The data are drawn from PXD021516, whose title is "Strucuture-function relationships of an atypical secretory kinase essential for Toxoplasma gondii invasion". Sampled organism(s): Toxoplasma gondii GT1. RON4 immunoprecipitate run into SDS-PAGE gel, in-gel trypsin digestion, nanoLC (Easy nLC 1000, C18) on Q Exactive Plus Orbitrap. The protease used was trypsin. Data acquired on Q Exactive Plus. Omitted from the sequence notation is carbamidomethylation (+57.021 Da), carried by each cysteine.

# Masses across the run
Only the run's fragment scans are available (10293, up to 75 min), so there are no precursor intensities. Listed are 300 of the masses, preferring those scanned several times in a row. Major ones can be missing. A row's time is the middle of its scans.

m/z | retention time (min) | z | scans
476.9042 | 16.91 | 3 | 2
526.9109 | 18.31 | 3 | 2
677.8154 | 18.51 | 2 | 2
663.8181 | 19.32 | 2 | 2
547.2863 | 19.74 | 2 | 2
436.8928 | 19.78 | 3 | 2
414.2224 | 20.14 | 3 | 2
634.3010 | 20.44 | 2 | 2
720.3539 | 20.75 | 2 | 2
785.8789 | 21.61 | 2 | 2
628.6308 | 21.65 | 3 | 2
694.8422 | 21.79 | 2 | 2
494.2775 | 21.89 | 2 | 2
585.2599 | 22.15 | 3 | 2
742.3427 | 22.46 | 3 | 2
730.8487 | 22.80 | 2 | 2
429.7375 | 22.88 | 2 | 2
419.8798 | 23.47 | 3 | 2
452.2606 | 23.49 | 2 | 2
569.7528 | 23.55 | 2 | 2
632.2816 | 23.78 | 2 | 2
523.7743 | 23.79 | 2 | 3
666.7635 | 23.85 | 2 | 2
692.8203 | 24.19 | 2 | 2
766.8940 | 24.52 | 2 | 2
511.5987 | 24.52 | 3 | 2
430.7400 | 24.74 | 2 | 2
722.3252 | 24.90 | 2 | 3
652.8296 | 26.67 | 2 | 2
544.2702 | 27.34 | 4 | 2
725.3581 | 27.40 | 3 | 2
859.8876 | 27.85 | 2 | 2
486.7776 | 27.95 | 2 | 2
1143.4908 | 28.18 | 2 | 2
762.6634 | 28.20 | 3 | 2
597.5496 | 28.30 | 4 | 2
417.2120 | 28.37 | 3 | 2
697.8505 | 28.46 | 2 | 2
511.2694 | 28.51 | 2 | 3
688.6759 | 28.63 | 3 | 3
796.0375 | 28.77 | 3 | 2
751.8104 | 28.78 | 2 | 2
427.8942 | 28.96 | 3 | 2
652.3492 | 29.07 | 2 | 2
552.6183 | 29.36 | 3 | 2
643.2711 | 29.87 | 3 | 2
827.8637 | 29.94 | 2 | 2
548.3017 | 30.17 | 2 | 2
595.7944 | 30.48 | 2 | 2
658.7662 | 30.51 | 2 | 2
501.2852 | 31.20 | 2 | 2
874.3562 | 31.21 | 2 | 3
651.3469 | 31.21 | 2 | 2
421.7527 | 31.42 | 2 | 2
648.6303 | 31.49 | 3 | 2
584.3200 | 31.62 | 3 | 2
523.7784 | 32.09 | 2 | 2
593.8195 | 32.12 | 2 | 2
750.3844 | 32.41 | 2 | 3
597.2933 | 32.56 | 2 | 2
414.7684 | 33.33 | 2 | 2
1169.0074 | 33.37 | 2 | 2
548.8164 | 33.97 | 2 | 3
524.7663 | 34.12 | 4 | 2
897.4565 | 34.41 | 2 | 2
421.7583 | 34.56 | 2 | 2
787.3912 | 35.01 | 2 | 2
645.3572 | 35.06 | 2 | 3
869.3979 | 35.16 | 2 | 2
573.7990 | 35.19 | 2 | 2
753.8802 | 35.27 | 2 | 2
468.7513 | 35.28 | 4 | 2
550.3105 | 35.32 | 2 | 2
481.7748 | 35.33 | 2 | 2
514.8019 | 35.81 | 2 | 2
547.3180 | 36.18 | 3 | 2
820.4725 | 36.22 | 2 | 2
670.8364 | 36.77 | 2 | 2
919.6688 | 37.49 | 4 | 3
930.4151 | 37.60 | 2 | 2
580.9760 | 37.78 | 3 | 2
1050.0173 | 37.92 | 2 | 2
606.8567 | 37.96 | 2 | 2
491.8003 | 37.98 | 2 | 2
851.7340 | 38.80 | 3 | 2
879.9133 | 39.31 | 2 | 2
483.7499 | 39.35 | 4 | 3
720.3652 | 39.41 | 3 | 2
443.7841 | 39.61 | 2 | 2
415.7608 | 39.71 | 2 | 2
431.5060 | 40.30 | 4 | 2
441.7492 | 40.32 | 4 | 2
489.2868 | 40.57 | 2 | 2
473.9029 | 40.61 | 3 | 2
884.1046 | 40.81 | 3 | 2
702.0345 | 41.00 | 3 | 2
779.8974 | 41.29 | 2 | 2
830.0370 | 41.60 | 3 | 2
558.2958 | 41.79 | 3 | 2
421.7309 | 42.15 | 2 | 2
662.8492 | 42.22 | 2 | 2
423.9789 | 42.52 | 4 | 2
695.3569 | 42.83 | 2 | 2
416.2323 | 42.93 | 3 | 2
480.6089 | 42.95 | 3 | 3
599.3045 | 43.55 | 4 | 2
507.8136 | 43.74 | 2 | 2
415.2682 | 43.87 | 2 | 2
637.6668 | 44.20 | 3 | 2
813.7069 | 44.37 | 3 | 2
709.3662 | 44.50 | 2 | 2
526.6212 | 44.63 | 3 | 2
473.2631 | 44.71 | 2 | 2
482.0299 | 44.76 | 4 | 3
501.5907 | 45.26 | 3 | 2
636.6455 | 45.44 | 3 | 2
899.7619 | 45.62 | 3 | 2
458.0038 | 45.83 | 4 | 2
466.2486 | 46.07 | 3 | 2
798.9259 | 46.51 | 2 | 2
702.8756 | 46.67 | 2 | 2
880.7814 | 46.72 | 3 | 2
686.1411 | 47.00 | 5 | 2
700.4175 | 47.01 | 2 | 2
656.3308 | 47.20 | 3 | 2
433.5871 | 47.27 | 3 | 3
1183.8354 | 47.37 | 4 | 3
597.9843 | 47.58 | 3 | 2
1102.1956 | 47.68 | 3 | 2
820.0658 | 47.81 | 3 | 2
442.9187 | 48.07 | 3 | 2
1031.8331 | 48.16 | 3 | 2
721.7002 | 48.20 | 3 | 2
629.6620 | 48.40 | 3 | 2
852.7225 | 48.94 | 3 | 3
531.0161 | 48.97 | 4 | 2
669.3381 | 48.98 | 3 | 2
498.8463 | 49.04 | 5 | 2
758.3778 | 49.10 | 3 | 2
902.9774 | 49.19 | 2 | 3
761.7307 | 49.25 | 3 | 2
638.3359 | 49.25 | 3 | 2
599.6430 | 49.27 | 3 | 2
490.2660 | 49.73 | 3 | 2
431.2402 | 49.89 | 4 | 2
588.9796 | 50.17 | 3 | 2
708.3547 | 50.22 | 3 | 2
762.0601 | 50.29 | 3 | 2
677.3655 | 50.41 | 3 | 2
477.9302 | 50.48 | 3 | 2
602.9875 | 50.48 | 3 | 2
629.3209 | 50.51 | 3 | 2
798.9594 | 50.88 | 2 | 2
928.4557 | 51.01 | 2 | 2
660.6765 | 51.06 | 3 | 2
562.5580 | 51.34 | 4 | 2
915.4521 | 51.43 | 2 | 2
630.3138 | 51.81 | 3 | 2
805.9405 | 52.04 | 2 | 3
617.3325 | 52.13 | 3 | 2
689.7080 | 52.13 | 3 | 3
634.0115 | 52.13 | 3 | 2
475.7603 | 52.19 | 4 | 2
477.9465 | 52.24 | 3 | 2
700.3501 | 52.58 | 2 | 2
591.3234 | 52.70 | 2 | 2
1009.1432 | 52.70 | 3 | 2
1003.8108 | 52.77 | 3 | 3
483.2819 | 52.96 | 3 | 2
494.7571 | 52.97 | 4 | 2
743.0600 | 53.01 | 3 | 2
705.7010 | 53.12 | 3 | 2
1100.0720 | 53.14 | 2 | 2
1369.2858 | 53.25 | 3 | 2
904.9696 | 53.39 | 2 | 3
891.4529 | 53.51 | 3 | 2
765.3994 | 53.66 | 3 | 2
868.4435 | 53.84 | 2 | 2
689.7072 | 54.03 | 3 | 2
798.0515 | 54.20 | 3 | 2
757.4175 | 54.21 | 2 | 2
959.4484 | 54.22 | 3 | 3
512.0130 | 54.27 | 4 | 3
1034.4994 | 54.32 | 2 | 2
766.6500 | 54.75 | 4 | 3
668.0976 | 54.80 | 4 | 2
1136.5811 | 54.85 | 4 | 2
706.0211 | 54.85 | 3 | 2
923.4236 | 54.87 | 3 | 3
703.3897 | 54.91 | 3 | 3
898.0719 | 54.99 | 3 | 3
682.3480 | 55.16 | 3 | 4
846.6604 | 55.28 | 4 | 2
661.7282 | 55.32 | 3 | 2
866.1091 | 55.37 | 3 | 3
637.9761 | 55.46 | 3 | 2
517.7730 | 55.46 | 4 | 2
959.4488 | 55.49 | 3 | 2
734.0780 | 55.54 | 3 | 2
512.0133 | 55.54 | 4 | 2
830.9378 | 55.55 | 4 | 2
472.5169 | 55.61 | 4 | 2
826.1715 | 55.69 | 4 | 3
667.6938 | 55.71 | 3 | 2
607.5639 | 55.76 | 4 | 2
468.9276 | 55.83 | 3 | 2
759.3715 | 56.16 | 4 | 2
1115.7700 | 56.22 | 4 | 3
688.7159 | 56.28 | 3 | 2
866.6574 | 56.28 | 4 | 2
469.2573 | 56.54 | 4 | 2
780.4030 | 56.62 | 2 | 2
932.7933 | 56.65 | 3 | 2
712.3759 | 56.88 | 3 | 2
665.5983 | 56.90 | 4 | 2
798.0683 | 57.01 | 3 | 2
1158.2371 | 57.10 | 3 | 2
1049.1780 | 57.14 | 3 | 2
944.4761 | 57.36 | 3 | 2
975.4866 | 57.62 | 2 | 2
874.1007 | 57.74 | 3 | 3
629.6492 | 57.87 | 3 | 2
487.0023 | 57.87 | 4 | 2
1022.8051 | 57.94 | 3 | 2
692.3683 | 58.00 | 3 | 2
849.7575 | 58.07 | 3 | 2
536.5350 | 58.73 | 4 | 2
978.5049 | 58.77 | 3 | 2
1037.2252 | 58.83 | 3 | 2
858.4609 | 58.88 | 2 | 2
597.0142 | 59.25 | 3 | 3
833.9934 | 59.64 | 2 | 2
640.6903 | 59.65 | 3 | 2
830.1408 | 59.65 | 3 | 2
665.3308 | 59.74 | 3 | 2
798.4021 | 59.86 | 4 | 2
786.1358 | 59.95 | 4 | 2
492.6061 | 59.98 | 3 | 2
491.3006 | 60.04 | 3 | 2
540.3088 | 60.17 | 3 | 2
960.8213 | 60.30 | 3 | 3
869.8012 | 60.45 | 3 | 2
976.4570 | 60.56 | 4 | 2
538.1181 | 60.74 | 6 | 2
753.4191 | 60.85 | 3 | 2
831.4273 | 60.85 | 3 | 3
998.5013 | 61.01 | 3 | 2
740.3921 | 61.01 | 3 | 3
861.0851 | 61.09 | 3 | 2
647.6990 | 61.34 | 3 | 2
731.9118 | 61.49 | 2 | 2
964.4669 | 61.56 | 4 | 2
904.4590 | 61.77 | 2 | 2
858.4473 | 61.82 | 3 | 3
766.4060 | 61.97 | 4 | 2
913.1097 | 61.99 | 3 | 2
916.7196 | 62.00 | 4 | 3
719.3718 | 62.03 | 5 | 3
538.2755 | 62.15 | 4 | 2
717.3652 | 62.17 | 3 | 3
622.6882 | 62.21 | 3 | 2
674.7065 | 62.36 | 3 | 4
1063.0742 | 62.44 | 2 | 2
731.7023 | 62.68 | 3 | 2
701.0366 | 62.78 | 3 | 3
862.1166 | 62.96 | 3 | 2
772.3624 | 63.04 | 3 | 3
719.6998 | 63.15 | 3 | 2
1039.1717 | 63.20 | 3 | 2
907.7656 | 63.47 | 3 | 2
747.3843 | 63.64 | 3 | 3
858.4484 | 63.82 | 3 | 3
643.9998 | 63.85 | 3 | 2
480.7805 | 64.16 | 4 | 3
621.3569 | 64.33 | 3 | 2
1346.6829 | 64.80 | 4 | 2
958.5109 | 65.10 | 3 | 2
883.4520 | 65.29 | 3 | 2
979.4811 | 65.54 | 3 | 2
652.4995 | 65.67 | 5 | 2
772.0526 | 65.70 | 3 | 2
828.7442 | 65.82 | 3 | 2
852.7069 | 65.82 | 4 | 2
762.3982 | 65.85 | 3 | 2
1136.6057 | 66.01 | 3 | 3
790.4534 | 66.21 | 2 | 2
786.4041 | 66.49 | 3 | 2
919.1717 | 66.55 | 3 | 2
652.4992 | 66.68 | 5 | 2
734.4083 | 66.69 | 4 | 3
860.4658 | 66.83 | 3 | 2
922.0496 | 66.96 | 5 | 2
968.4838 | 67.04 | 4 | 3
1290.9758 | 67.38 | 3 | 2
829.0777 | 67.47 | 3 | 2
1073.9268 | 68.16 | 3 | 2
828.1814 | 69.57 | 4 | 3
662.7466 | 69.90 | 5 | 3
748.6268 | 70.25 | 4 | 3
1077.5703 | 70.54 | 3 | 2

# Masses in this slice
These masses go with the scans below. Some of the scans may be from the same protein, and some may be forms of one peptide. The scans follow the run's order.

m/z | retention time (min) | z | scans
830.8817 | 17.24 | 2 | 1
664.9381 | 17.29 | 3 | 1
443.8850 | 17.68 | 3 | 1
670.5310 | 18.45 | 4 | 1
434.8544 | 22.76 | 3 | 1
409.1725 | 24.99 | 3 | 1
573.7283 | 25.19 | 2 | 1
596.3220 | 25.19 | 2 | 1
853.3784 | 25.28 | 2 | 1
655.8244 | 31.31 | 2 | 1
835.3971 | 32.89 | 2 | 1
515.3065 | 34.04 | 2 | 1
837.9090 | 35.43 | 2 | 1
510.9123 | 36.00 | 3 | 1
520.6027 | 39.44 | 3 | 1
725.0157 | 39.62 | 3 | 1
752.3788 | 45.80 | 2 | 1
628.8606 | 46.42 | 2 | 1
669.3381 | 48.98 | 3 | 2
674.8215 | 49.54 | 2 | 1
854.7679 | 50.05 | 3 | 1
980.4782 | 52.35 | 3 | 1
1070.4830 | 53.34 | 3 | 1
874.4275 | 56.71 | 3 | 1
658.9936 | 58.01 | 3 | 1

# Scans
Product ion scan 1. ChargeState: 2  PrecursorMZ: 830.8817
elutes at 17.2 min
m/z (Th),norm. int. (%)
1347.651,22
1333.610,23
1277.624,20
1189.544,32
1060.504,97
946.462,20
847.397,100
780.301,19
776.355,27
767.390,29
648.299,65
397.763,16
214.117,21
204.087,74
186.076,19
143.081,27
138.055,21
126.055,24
Proposed peptide: AAANGSEGGVAQSEQER
Assignment confidence: 0.99
Could also be: -
Annotated peaks: 648.30 y5, 776.36 y6, 847.40 y7, 946.46 y8, 1060.50 y10, 1189.54 y11, 1333.61 y13, 143.08 b2, 214.12 b3

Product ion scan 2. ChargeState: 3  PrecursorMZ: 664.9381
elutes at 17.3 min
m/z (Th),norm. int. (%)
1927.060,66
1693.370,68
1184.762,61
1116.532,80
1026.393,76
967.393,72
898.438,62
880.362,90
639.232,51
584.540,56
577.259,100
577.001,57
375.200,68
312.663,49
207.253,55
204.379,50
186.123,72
Proposed peptide: NDSEAHDSVASSESSDAER
Assignment confidence: 0.60
Could also be: -
Annotated peaks: 375.20 y3, 577.26 y5, 880.36 y8, 967.39 y9, 1026.39 b10

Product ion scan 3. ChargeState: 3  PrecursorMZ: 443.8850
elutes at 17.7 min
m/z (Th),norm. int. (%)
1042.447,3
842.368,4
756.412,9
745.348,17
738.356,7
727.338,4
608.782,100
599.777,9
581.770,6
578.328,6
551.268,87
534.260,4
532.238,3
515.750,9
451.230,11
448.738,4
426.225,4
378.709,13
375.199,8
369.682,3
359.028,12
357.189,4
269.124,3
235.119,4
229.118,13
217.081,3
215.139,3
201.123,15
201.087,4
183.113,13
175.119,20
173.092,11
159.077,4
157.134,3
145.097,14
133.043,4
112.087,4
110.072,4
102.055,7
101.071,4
Proposed peptide: LDAERPSGEAER
Assignment confidence: 0.99
Could also be: -
Annotated peaks: 175.12 y1, 375.20 y3, 745.35 y7, 451.23 y8++, 515.75 y9++, 551.27 y10++, 608.78 y11++, 229.12 b2, 357.19 y3-H2O, 727.34 y7-H2O, 599.78 y11-H2O++, 201.12 a2, 173.09 internal-AE-CO, 201.09 internal-AE, 102.06 imm. E, 112.09 imm. R-NH3

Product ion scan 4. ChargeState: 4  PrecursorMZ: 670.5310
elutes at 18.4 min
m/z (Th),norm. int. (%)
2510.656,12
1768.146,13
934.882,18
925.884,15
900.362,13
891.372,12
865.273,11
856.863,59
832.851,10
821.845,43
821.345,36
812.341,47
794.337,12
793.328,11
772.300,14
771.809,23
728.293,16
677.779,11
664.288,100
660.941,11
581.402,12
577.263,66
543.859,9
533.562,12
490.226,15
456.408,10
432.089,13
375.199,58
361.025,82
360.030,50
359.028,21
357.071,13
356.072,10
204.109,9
Proposed peptide: ASDEQRNDSEAHDSVASSESSDAER
Assignment confidence: 0.90
Could also be: -
Annotated peaks: 375.20 y3, 490.23 y4, 577.26 y5, 664.29 y6, 793.33 y7, 728.29 b13++, 771.81 b14++, 821.35 b15++, 856.86 b16++, 812.34 b15-H2O++, 891.37 b17-H2O++, 934.88 b18-H2O++, 821.85 b15++ isotope

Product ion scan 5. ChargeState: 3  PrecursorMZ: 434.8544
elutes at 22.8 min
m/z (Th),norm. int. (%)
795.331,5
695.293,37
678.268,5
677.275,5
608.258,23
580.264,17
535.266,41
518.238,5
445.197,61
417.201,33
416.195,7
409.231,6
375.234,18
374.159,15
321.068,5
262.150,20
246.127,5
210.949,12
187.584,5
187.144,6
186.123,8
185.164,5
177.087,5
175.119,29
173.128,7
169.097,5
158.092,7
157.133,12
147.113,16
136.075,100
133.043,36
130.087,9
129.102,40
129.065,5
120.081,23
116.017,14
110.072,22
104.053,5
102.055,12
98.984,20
Proposed peptide: RGCAYCCLSR
Assignment confidence: 0.99
Could also be: -
Annotated peaks: 175.12 y1, 262.15 y2, 375.23 y3, 535.27 y4, 695.29 y5, 374.16 b3, 187.58 b3++, 445.20 b4, 608.26 b5, 158.09 y1-NH3, 518.24 y4-NH3, 678.27 y5-NH3, 417.20 a4, 580.26 a5, 321.07 internal-CC, 133.04 imm. C(cam), 136.08 imm. Y

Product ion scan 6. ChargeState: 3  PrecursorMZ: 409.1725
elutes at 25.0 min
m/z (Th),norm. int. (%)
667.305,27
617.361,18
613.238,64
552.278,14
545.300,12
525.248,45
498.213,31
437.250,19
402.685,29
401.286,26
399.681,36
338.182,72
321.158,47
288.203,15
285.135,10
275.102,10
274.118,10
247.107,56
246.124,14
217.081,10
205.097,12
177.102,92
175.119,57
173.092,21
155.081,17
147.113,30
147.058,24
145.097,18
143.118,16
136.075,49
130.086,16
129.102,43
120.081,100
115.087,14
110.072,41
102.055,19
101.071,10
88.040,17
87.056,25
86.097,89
Proposed peptide: NCFHDDVYR
Assignment confidence: 0.99
Could also be: -
Annotated peaks: 175.12 y1, 338.18 y2, 437.25 y3, 552.28 y4, 667.31 y5, 402.69 y6++, 321.16 y2-NH3, 87.06 a1, 88.04 imm. D, 110.07 imm. H, 120.08 imm. F, 136.08 imm. Y

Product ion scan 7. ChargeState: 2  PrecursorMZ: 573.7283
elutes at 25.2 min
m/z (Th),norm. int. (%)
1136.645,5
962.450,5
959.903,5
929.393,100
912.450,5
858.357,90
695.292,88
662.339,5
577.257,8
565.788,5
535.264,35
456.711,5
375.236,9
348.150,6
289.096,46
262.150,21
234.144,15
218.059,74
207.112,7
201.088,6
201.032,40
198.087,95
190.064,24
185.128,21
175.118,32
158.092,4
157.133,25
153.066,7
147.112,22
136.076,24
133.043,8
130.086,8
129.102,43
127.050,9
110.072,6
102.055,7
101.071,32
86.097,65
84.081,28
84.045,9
Compared with scan 5, the neutral mass is about 156.10 Da lighter. Shared peaks include scan 5's y1, y2, y3, y4 and y5. Moved by the same mass: that scan's b3 to 218.06 (b2 here), b4 to 289.10 (b3 here).
Proposed peptide: GCAYCCLSR
Assignment confidence: 0.99
Could also be: -
Annotated peaks: 175.12 y1, 262.15 y2, 375.24 y3, 535.26 y4, 695.29 y5, 348.15 y5++, 858.36 y6, 929.39 y7, 218.06 b2, 289.10 b3, 158.09 y1-NH3, 190.06 a2, 86.10 imm. L/I, 133.04 imm. C(cam), 136.08 imm. Y

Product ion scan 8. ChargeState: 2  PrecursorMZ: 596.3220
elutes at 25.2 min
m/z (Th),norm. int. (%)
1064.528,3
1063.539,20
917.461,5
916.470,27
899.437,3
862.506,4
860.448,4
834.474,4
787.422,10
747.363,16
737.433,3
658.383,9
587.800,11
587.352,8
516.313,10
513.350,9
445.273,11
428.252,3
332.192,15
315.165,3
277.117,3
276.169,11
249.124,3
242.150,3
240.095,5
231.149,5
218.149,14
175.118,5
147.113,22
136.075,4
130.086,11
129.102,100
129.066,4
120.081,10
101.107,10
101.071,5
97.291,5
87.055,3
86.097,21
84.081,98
Proposed peptide: KFEEAAALNAK
Assignment confidence: 0.99
Could also be: -
Annotated peaks: 147.11 y1, 218.15 y2, 332.19 y3, 445.27 y4, 516.31 y5, 587.35 y6, 658.38 y7, 787.42 y8, 916.47 y9, 1063.54 y10, 276.17 b2, 747.36 b7, 860.45 b8, 129.10 y1-H2O, 130.09 y1-NH3, 315.17 y3-NH3, 428.25 y4-NH3, 899.44 y9-NH3, 101.11 a1, 587.80 precursor-NH3++, 249.12 internal-FE-CO, 277.12 internal-FE, 84.08 imm. K-NH3, 86.10 imm. L/I, 87.06 imm. N, 120.08 imm. F

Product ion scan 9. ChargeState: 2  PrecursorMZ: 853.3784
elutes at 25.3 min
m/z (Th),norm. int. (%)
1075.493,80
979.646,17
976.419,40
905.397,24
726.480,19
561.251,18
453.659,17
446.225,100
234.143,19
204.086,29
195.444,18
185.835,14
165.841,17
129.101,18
Proposed peptide: DASSNGVVAASADDPDSK
Assignment confidence: 0.90
Could also be: -
Annotated peaks: 234.14 y2, 446.23 y4, 561.25 y5, 905.40 y9, 976.42 y10, 1075.49 y11, 129.10 y1-H2O

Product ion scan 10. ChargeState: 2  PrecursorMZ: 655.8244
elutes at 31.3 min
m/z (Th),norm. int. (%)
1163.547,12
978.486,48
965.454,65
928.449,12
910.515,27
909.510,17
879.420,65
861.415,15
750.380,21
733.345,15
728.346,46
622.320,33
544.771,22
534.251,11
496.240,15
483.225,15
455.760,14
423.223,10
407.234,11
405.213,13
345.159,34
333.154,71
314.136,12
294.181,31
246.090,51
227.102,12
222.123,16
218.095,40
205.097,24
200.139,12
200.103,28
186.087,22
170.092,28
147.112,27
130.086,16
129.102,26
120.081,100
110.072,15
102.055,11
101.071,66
Proposed peptide: FGQVEQAQEFK
Assignment confidence: 0.99
Could also be: -
Annotated peaks: 147.11 y1, 294.18 y2, 423.22 y3, 622.32 y5, 750.38 y6, 879.42 y7, 978.49 y8, 205.10 b2, 333.15 b3, 129.10 y1-H2O, 130.09 y1-NH3, 405.21 y3-H2O, 534.25 y4-NH3, 733.35 y6-NH3, 861.42 y7-H2O, 544.77 y9-H2O++, 186.09 internal-GQ, 200.10 internal-QA, 101.07 imm. Q, 102.06 imm. E, 120.08 imm. F

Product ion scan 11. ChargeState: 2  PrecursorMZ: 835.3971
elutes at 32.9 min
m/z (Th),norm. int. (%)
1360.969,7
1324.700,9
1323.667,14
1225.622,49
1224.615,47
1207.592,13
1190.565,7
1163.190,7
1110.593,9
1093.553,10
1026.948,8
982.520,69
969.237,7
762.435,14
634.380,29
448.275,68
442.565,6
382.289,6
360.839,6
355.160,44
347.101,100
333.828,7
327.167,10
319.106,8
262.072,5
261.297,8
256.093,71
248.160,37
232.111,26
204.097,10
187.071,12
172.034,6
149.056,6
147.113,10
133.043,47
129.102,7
Proposed peptide: DACVNQGYQSVSLTK
Assignment confidence: 0.99
Could also be: -
Annotated peaks: 147.11 y1, 248.16 y2, 448.28 y4, 634.38 y6, 762.44 y7, 982.52 y9, 1224.62 y11, 187.07 b2, 347.10 b3, 129.10 y1-H2O, 1093.55 y10-NH3, 1207.59 y11-NH3, 319.11 a3, 133.04 imm. C(cam), 1225.62 y11 isotope

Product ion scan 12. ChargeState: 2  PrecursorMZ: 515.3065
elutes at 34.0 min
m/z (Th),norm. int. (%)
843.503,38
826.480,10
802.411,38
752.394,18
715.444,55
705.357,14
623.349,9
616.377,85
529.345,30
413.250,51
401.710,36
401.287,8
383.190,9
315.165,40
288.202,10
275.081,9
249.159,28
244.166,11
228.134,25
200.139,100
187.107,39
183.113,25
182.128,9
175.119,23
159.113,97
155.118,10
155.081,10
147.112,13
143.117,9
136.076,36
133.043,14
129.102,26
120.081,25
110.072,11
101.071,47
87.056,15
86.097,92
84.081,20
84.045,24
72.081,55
Proposed peptide: SVQVSGALLR
Assignment confidence: 0.99
Could also be: -
Annotated peaks: 175.12 y1, 288.20 y2, 401.29 y3, 529.35 y5, 616.38 y6, 715.44 y7, 843.50 y8, 187.11 b2, 315.17 b3, 826.48 y8-NH3, 413.25 y8-H2O++, 159.11 a2, 200.14 internal-VQ-CO, 228.13 internal-VQ, 72.08 imm. V, 84.05 imm. Q-NH3, 86.10 imm. L/I, 101.07 imm. Q

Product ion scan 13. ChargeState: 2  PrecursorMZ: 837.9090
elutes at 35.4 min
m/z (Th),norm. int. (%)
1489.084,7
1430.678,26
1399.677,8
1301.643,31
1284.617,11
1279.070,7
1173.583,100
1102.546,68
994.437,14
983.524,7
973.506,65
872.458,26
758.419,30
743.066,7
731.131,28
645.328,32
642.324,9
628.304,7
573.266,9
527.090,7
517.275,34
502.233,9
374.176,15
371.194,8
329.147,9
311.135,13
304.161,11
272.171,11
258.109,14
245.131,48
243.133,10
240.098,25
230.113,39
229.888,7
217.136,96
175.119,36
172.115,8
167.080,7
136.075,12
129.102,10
Proposed peptide: MLEQAETNLQNVER
Assignment confidence: 0.99
Could also be: -
Annotated peaks: 175.12 y1, 304.16 y2, 517.28 y4, 645.33 y5, 758.42 y6, 872.46 y7, 973.51 y8, 1102.55 y9, 1173.58 y10, 1301.64 y11, 1430.68 y12, 245.13 b2, 374.18 b3, 502.23 b4, 573.27 b5, 628.30 y5-NH3, 1284.62 y11-NH3, 642.32 y11-H2O++, 217.14 a2, 230.11 internal-EQ-CO, 240.10 internal-EQ-H2O, 243.13 internal-LE, 258.11 internal-EQ, 311.14 internal-EQA-H2O, 329.15 internal-EQA, 371.19 internal-LEQ

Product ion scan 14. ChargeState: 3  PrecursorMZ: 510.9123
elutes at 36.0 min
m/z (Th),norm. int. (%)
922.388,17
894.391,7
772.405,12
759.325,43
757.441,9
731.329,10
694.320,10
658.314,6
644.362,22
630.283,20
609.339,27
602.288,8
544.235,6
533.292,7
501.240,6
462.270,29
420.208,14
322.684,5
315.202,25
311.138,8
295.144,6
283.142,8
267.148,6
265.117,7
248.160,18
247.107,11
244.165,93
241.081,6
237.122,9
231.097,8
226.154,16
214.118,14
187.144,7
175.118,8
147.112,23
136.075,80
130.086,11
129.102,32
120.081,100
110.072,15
Proposed peptide: SQREEEYFFAPK
Assignment confidence: 0.99
Could also be: -
Annotated peaks: 147.11 y1, 244.17 y2, 315.20 y3, 462.27 y4, 609.34 y5, 772.41 y6, 658.31 y10++, 501.24 b4, 630.28 b5, 759.33 b6, 922.39 b7, 129.10 y1-H2O, 130.09 y1-NH3, 226.15 y2-H2O, 602.29 a5, 731.33 a6, 894.39 a7, 267.15 internal-FF-CO, 283.14 internal-YF-CO, 295.14 internal-FF, 311.14 internal-YF, 544.24 internal-REEE, 120.08 imm. F, 136.08 imm. Y

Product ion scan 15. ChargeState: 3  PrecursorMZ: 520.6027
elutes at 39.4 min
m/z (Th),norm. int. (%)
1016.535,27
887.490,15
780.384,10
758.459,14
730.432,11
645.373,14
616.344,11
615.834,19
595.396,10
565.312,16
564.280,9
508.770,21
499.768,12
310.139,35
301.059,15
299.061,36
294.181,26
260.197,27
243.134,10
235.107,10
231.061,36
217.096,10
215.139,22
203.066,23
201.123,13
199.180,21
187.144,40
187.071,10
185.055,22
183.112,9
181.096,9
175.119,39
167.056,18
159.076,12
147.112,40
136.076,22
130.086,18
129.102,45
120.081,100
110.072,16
Proposed peptide: DDVTLEEINKIDR
Assignment confidence: 0.99
Could also be: -
Annotated peaks: 175.12 y1, 645.37 y5, 758.46 y6, 887.49 y7, 1016.54 y8, 508.77 y8++, 565.31 y9++, 615.83 y10++, 231.06 b2, 499.77 y8-H2O++, 203.07 a2

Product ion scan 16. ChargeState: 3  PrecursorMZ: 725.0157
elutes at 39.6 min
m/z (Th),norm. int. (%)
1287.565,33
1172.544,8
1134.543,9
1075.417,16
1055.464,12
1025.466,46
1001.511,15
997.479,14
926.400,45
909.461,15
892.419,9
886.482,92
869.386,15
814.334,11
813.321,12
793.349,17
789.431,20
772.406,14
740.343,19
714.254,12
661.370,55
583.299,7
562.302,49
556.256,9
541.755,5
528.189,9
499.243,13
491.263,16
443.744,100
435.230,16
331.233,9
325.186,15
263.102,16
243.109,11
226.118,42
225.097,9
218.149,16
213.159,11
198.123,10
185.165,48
Proposed peptide: VITCHEEGVFDPQVACIAK
Assignment confidence: 0.99
Could also be: -
Annotated peaks: 218.15 y2, 331.23 y3, 491.26 y4, 562.30 y5, 661.37 y6, 789.43 y7, 886.48 y8, 443.74 y8++, 1001.51 y9, 213.16 b2, 740.34 b6, 869.39 b7, 926.40 b8, 1025.47 b9, 1172.54 b10, 1287.57 b11, 772.41 y7-NH3, 435.23 y8-NH3++, 185.17 a2, 997.48 a9, 198.12 internal-PQ-CO, 226.12 internal-PQ, 263.10 internal-FD, 325.19 internal-PQV, 528.19 internal-TCHE, 556.26 internal-PQVAC

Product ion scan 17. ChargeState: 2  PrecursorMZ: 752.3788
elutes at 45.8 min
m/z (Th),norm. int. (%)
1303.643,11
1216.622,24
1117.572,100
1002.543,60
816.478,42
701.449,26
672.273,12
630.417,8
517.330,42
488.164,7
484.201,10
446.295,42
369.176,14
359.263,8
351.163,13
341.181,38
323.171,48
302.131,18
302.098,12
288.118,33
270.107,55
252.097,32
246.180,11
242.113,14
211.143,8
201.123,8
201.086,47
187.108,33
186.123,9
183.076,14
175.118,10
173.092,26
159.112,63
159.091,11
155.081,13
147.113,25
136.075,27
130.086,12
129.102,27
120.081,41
Proposed peptide: EASVDGEDALASLVK
Assignment confidence: 0.99
Could also be: -
Annotated peaks: 147.11 y1, 246.18 y2, 359.26 y3, 446.30 y4, 517.33 y5, 630.42 y6, 701.45 y7, 816.48 y8, 1002.54 y10, 1117.57 y11, 1216.62 y12, 201.09 b2, 288.12 b3, 129.10 y1-H2O, 130.09 y1-NH3, 183.08 b2-H2O, 270.11 b3-H2O, 369.18 b4-H2O, 484.20 b5-H2O, 173.09 a2, 159.11 internal-SV-CO, 187.11 internal-SV, 201.12 internal-SL, 302.10 internal-DGE, 302.13 internal-SVD

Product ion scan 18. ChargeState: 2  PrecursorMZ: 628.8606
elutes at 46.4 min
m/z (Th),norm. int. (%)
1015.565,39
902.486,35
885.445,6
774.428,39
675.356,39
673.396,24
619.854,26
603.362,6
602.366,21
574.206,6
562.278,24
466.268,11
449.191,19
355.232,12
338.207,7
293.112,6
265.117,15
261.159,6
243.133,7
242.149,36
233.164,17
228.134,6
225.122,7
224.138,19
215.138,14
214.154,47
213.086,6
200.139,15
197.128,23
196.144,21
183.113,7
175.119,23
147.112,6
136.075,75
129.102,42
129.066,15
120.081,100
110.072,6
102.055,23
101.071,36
Proposed peptide: QILQVLLCNR
Assignment confidence: 0.99
Could also be: -
Annotated peaks: 175.12 y1, 449.19 y3, 562.28 y4, 675.36 y5, 774.43 y6, 902.49 y7, 1015.57 y8, 242.15 b2, 355.23 b3, 224.14 b2-H2O, 225.12 b2-NH3, 338.21 b3-NH3, 466.27 b4-NH3, 101.07 a1, 214.15 a2, 619.85 precursor-H2O++, 200.14 internal-QV-CO, 228.13 internal-QV

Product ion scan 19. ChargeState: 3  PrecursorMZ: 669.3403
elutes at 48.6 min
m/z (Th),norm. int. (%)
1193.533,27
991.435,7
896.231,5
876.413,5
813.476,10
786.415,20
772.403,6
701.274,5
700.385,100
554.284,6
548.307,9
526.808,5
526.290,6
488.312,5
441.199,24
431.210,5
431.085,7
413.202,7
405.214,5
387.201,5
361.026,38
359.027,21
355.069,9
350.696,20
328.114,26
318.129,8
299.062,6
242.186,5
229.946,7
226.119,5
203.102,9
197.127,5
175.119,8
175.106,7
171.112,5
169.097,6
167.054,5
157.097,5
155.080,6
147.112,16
Proposed peptide: TTDLKEFADGDIPDDILK
Assignment confidence: 0.90
Could also be: -
Annotated peaks: 147.11 y1, 488.31 y4, 700.39 y6, 350.70 y6++, 813.48 y7, 203.10 b2, 318.13 b3, 431.21 b4, 1193.53 b11, 242.19 y2-H2O, 413.20 b4-H2O, 175.11 a2, 328.11 internal-PDD, 387.20 internal-KEF-H2O, 405.21 internal-KEF, 441.20 internal-DIPD, 554.28 internal-PDDIL

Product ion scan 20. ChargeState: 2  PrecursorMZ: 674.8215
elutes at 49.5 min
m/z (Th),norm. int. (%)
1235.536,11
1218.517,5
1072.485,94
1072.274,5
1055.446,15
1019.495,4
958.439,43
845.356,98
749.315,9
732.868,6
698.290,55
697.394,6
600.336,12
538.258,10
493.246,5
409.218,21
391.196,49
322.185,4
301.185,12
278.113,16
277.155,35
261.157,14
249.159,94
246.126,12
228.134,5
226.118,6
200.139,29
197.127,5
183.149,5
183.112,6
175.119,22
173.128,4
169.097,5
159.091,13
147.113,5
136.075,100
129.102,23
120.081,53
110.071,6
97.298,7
Proposed peptide: LYNLFCESFR
Assignment confidence: 0.99
Could also be: -
Annotated peaks: 175.12 y1, 322.19 y2, 409.22 y3, 538.26 y4, 698.29 y5, 845.36 y6, 958.44 y7, 1072.49 y8, 1235.54 y9, 277.16 b2, 391.20 b3, 1055.45 y8-NH3, 1218.52 y9-NH3, 249.16 a2, 200.14 internal-NL-CO, 228.13 internal-NL, 261.16 internal-LF, 278.11 internal-YN, 120.08 imm. F, 136.08 imm. Y

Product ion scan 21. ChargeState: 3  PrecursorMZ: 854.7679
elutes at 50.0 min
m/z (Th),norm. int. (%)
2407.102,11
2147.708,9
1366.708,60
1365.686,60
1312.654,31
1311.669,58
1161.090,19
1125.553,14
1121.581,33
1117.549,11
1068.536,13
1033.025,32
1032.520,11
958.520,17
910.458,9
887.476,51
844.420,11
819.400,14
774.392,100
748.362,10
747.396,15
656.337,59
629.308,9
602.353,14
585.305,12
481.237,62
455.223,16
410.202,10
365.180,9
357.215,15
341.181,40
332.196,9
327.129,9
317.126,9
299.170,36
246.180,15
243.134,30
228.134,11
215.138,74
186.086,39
Proposed peptide: ELANAMLNPDKPFYALGDQVEVK
Assignment confidence: 0.99
Could also be: -
Annotated peaks: 246.18 y2, 602.35 y5, 774.39 y7, 887.48 y8, 958.52 y9, 1121.58 y10, 1365.69 y12, 747.40 y13++, 910.46 y16++, 1032.52 y18++, 243.13 b2, 357.22 y3-H2O, 844.42 y15-H2O++, 410.20 b4-H2O, 481.24 b5-H2O, 215.14 a2, 186.09 internal-AN, 228.13 internal-LN, 299.17 internal-LAN, 317.13 internal-NAM, 327.13 internal-NPD, 341.18 internal-PDK, 455.22 internal-NPDK, 748.36 internal-PDKPFY

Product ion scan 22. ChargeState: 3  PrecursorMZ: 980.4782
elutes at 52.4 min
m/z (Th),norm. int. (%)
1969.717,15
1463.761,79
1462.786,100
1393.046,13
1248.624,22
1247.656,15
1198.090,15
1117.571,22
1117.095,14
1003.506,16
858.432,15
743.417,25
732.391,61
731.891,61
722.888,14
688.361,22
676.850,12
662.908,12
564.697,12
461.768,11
Proposed peptide: AESSATCGGLDSLLDPHGSLLDAQNLAAR
Assignment confidence: 0.60
Could also be: -
Annotated peaks: 743.42 y7, 858.43 y8, 1462.79 y14, 731.89 y14++, 1003.51 y19++, 1117.10 y22++, 722.89 y14-H2O++, 732.39 y14++ isotope

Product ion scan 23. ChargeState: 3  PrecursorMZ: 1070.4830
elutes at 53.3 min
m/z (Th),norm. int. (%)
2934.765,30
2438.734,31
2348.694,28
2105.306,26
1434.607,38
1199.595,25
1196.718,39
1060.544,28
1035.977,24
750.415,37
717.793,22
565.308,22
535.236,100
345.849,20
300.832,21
Proposed peptide: HDIGTLLYFEQCGVAAPVCEGDLEPCMK
Assignment confidence: 0.60
Could also be: -
Annotated peaks: 535.24 y4, 1434.61 y12, 750.42 b7, 1060.54 b9

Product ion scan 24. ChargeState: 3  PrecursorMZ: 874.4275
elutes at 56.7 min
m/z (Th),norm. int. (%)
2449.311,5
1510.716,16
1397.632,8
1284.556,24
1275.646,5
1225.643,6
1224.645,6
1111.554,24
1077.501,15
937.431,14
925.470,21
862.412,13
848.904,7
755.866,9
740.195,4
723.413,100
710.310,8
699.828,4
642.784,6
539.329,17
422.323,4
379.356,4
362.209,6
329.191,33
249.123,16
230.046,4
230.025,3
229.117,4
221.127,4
Proposed peptide: DREPPDGGLMTDLLWSDPSPLPGR
Assignment confidence: 0.90
Could also be: -
Annotated peaks: 329.19 y3, 539.33 y5, 723.41 y7, 362.21 y7++, 925.47 y9, 1111.55 y10, 1224.65 y11, 710.31 b6, 937.43 b9, 1284.56 b12, 642.78 b12++, 1397.63 b13, 1510.72 b14, 755.87 b14++, 848.90 b15++, 229.12 internal-DL, 1225.64 y11 isotope

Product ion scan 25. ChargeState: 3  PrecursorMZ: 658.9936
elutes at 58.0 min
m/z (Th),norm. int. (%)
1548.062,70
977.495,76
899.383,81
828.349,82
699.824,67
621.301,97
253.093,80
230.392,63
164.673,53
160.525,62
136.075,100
Proposed peptide: HDEFLADAVIDKLDSMR
Assignment confidence: 0.90
Could also be: -
Annotated peaks: 621.30 y5, 977.50 y8, 253.09 b2, 828.35 b7, 899.38 b8

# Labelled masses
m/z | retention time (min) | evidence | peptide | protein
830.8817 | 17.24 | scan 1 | AAANGSEGGVAQSEQER | Rhoptry neck protein RON1 (S7UT16)
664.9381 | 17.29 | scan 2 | NDSEAHDSVASSESSDAER (uncertain) | Rhoptry neck protein RON1 (S7UT16), if the peptide is right
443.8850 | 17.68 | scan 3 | LDAERPSGEAER | Rhoptry neck protein RON1 (S7UT16)
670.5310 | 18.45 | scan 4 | ASDEQRNDSEAHDSVASSESSDAER | Rhoptry neck protein RON1 (S7UT16)
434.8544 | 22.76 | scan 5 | RGCAYCCLSR | Serine/threonine-protein phosphatase T (S7UTT9)
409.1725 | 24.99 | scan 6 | NCFHDDVYR | Rhoptry neck protein RON1 (S7UT16)
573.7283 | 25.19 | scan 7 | GCAYCCLSR | Serine/threonine-protein phosphatase T (S7UTT9)
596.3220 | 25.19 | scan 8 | KFEEAAALNAK | Putative ran binding family protein 1 (A0A125YKE1)
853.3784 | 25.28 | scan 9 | DASSNGVVAASADDPDSK | Arginine decarboxylase (S7UTQ6)
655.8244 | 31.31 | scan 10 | FGQVEQAQEFK | Putative ran binding family protein 1 (A0A125YKE1)
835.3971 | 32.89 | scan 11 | DACVNQGYQSVSLTK | Rhoptry neck protein RON1 (S7UT16)
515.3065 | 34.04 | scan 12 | SVQVSGALLR | Rhoptry neck protein RON1 (S7UT16)
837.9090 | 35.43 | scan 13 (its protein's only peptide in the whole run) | MLEQAETNLQNVER | Multi-pass transmembrane protein (S7UGQ1) (rests on one peptide)
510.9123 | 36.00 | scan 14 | SQREEEYFFAPK | Brf1p family coiled coil protein (A0A125YMJ3)
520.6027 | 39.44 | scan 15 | DDVTLEEINKIDR | Serine/threonine-protein phosphatase T (S7UTT9)
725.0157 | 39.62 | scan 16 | VITCHEEGVFDPQVACIAK | Rhoptry neck protein RON1 (S7UT16)
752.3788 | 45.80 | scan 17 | EASVDGEDALASLVK | Arginine decarboxylase (S7UTQ6)
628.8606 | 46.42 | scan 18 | QILQVLLCNR | Serine/threonine-protein phosphatase T (S7UTT9)
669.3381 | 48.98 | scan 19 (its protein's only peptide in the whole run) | TTDLKEFADGDIPDDILK | Uncharacterized protein (S7VTV4) (rests on one peptide)
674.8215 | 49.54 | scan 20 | LYNLFCESFR | Serine/threonine-protein phosphatase T (S7UTT9)
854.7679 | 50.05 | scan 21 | ELANAMLNPDKPFYALGDQVEVK | Rhoptry neck protein RON1 (S7UT16)
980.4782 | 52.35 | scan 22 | AESSATCGGLDSLLDPHGSLLDAQNLAAR (uncertain) | Arginine decarboxylase (S7UTQ6), if the peptide is right
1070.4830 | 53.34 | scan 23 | HDIGTLLYFEQCGVAAPVCEGDLEPCMK (uncertain) | Brf1p family coiled coil protein (A0A125YMJ3), if the peptide is right
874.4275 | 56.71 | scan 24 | DREPPDGGLMTDLLWSDPSPLPGR | Serine/threonine-protein phosphatase T (S7UTT9)
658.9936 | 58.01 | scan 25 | HDEFLADAVIDKLDSMR | Rhoptry neck protein RON1 (S7UT16)

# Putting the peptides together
- Scans 1, 3, 4, 6, 11, 12, 16, 21 and 25: 9 peptides of Rhoptry neck protein RON1 (TGGT1_310010, S7UT16). These scans cover residues 66-107, 187-213, 362-373, 862-870, 900-914, 1042-1064 and 1077-1095 of its 1158 residues. Scan 2 may belong here too.
- Scans 5, 7, 15, 18, 20 and 24: 6 peptides of Serine/threonine-protein phosphatase T (TGGT1_312200, S7UTT9). These scans cover residues 102-111, 145-154, 378-387 and 410-446 of its 548 residues.
- Scans 8 and 10: 2 peptides of Putative ran binding family protein 1 (TGGT1_293340, A0A125YKE1). These scans cover residues 160-170 and 172-182 of its 212 residues.
- Scans 9 and 17: 2 peptides of Arginine decarboxylase (TGGT1_280700, S7UTQ6). These scans cover residues 1020-1034 and 1173-1190 of its 1225 residues. Scan 22 may belong here too.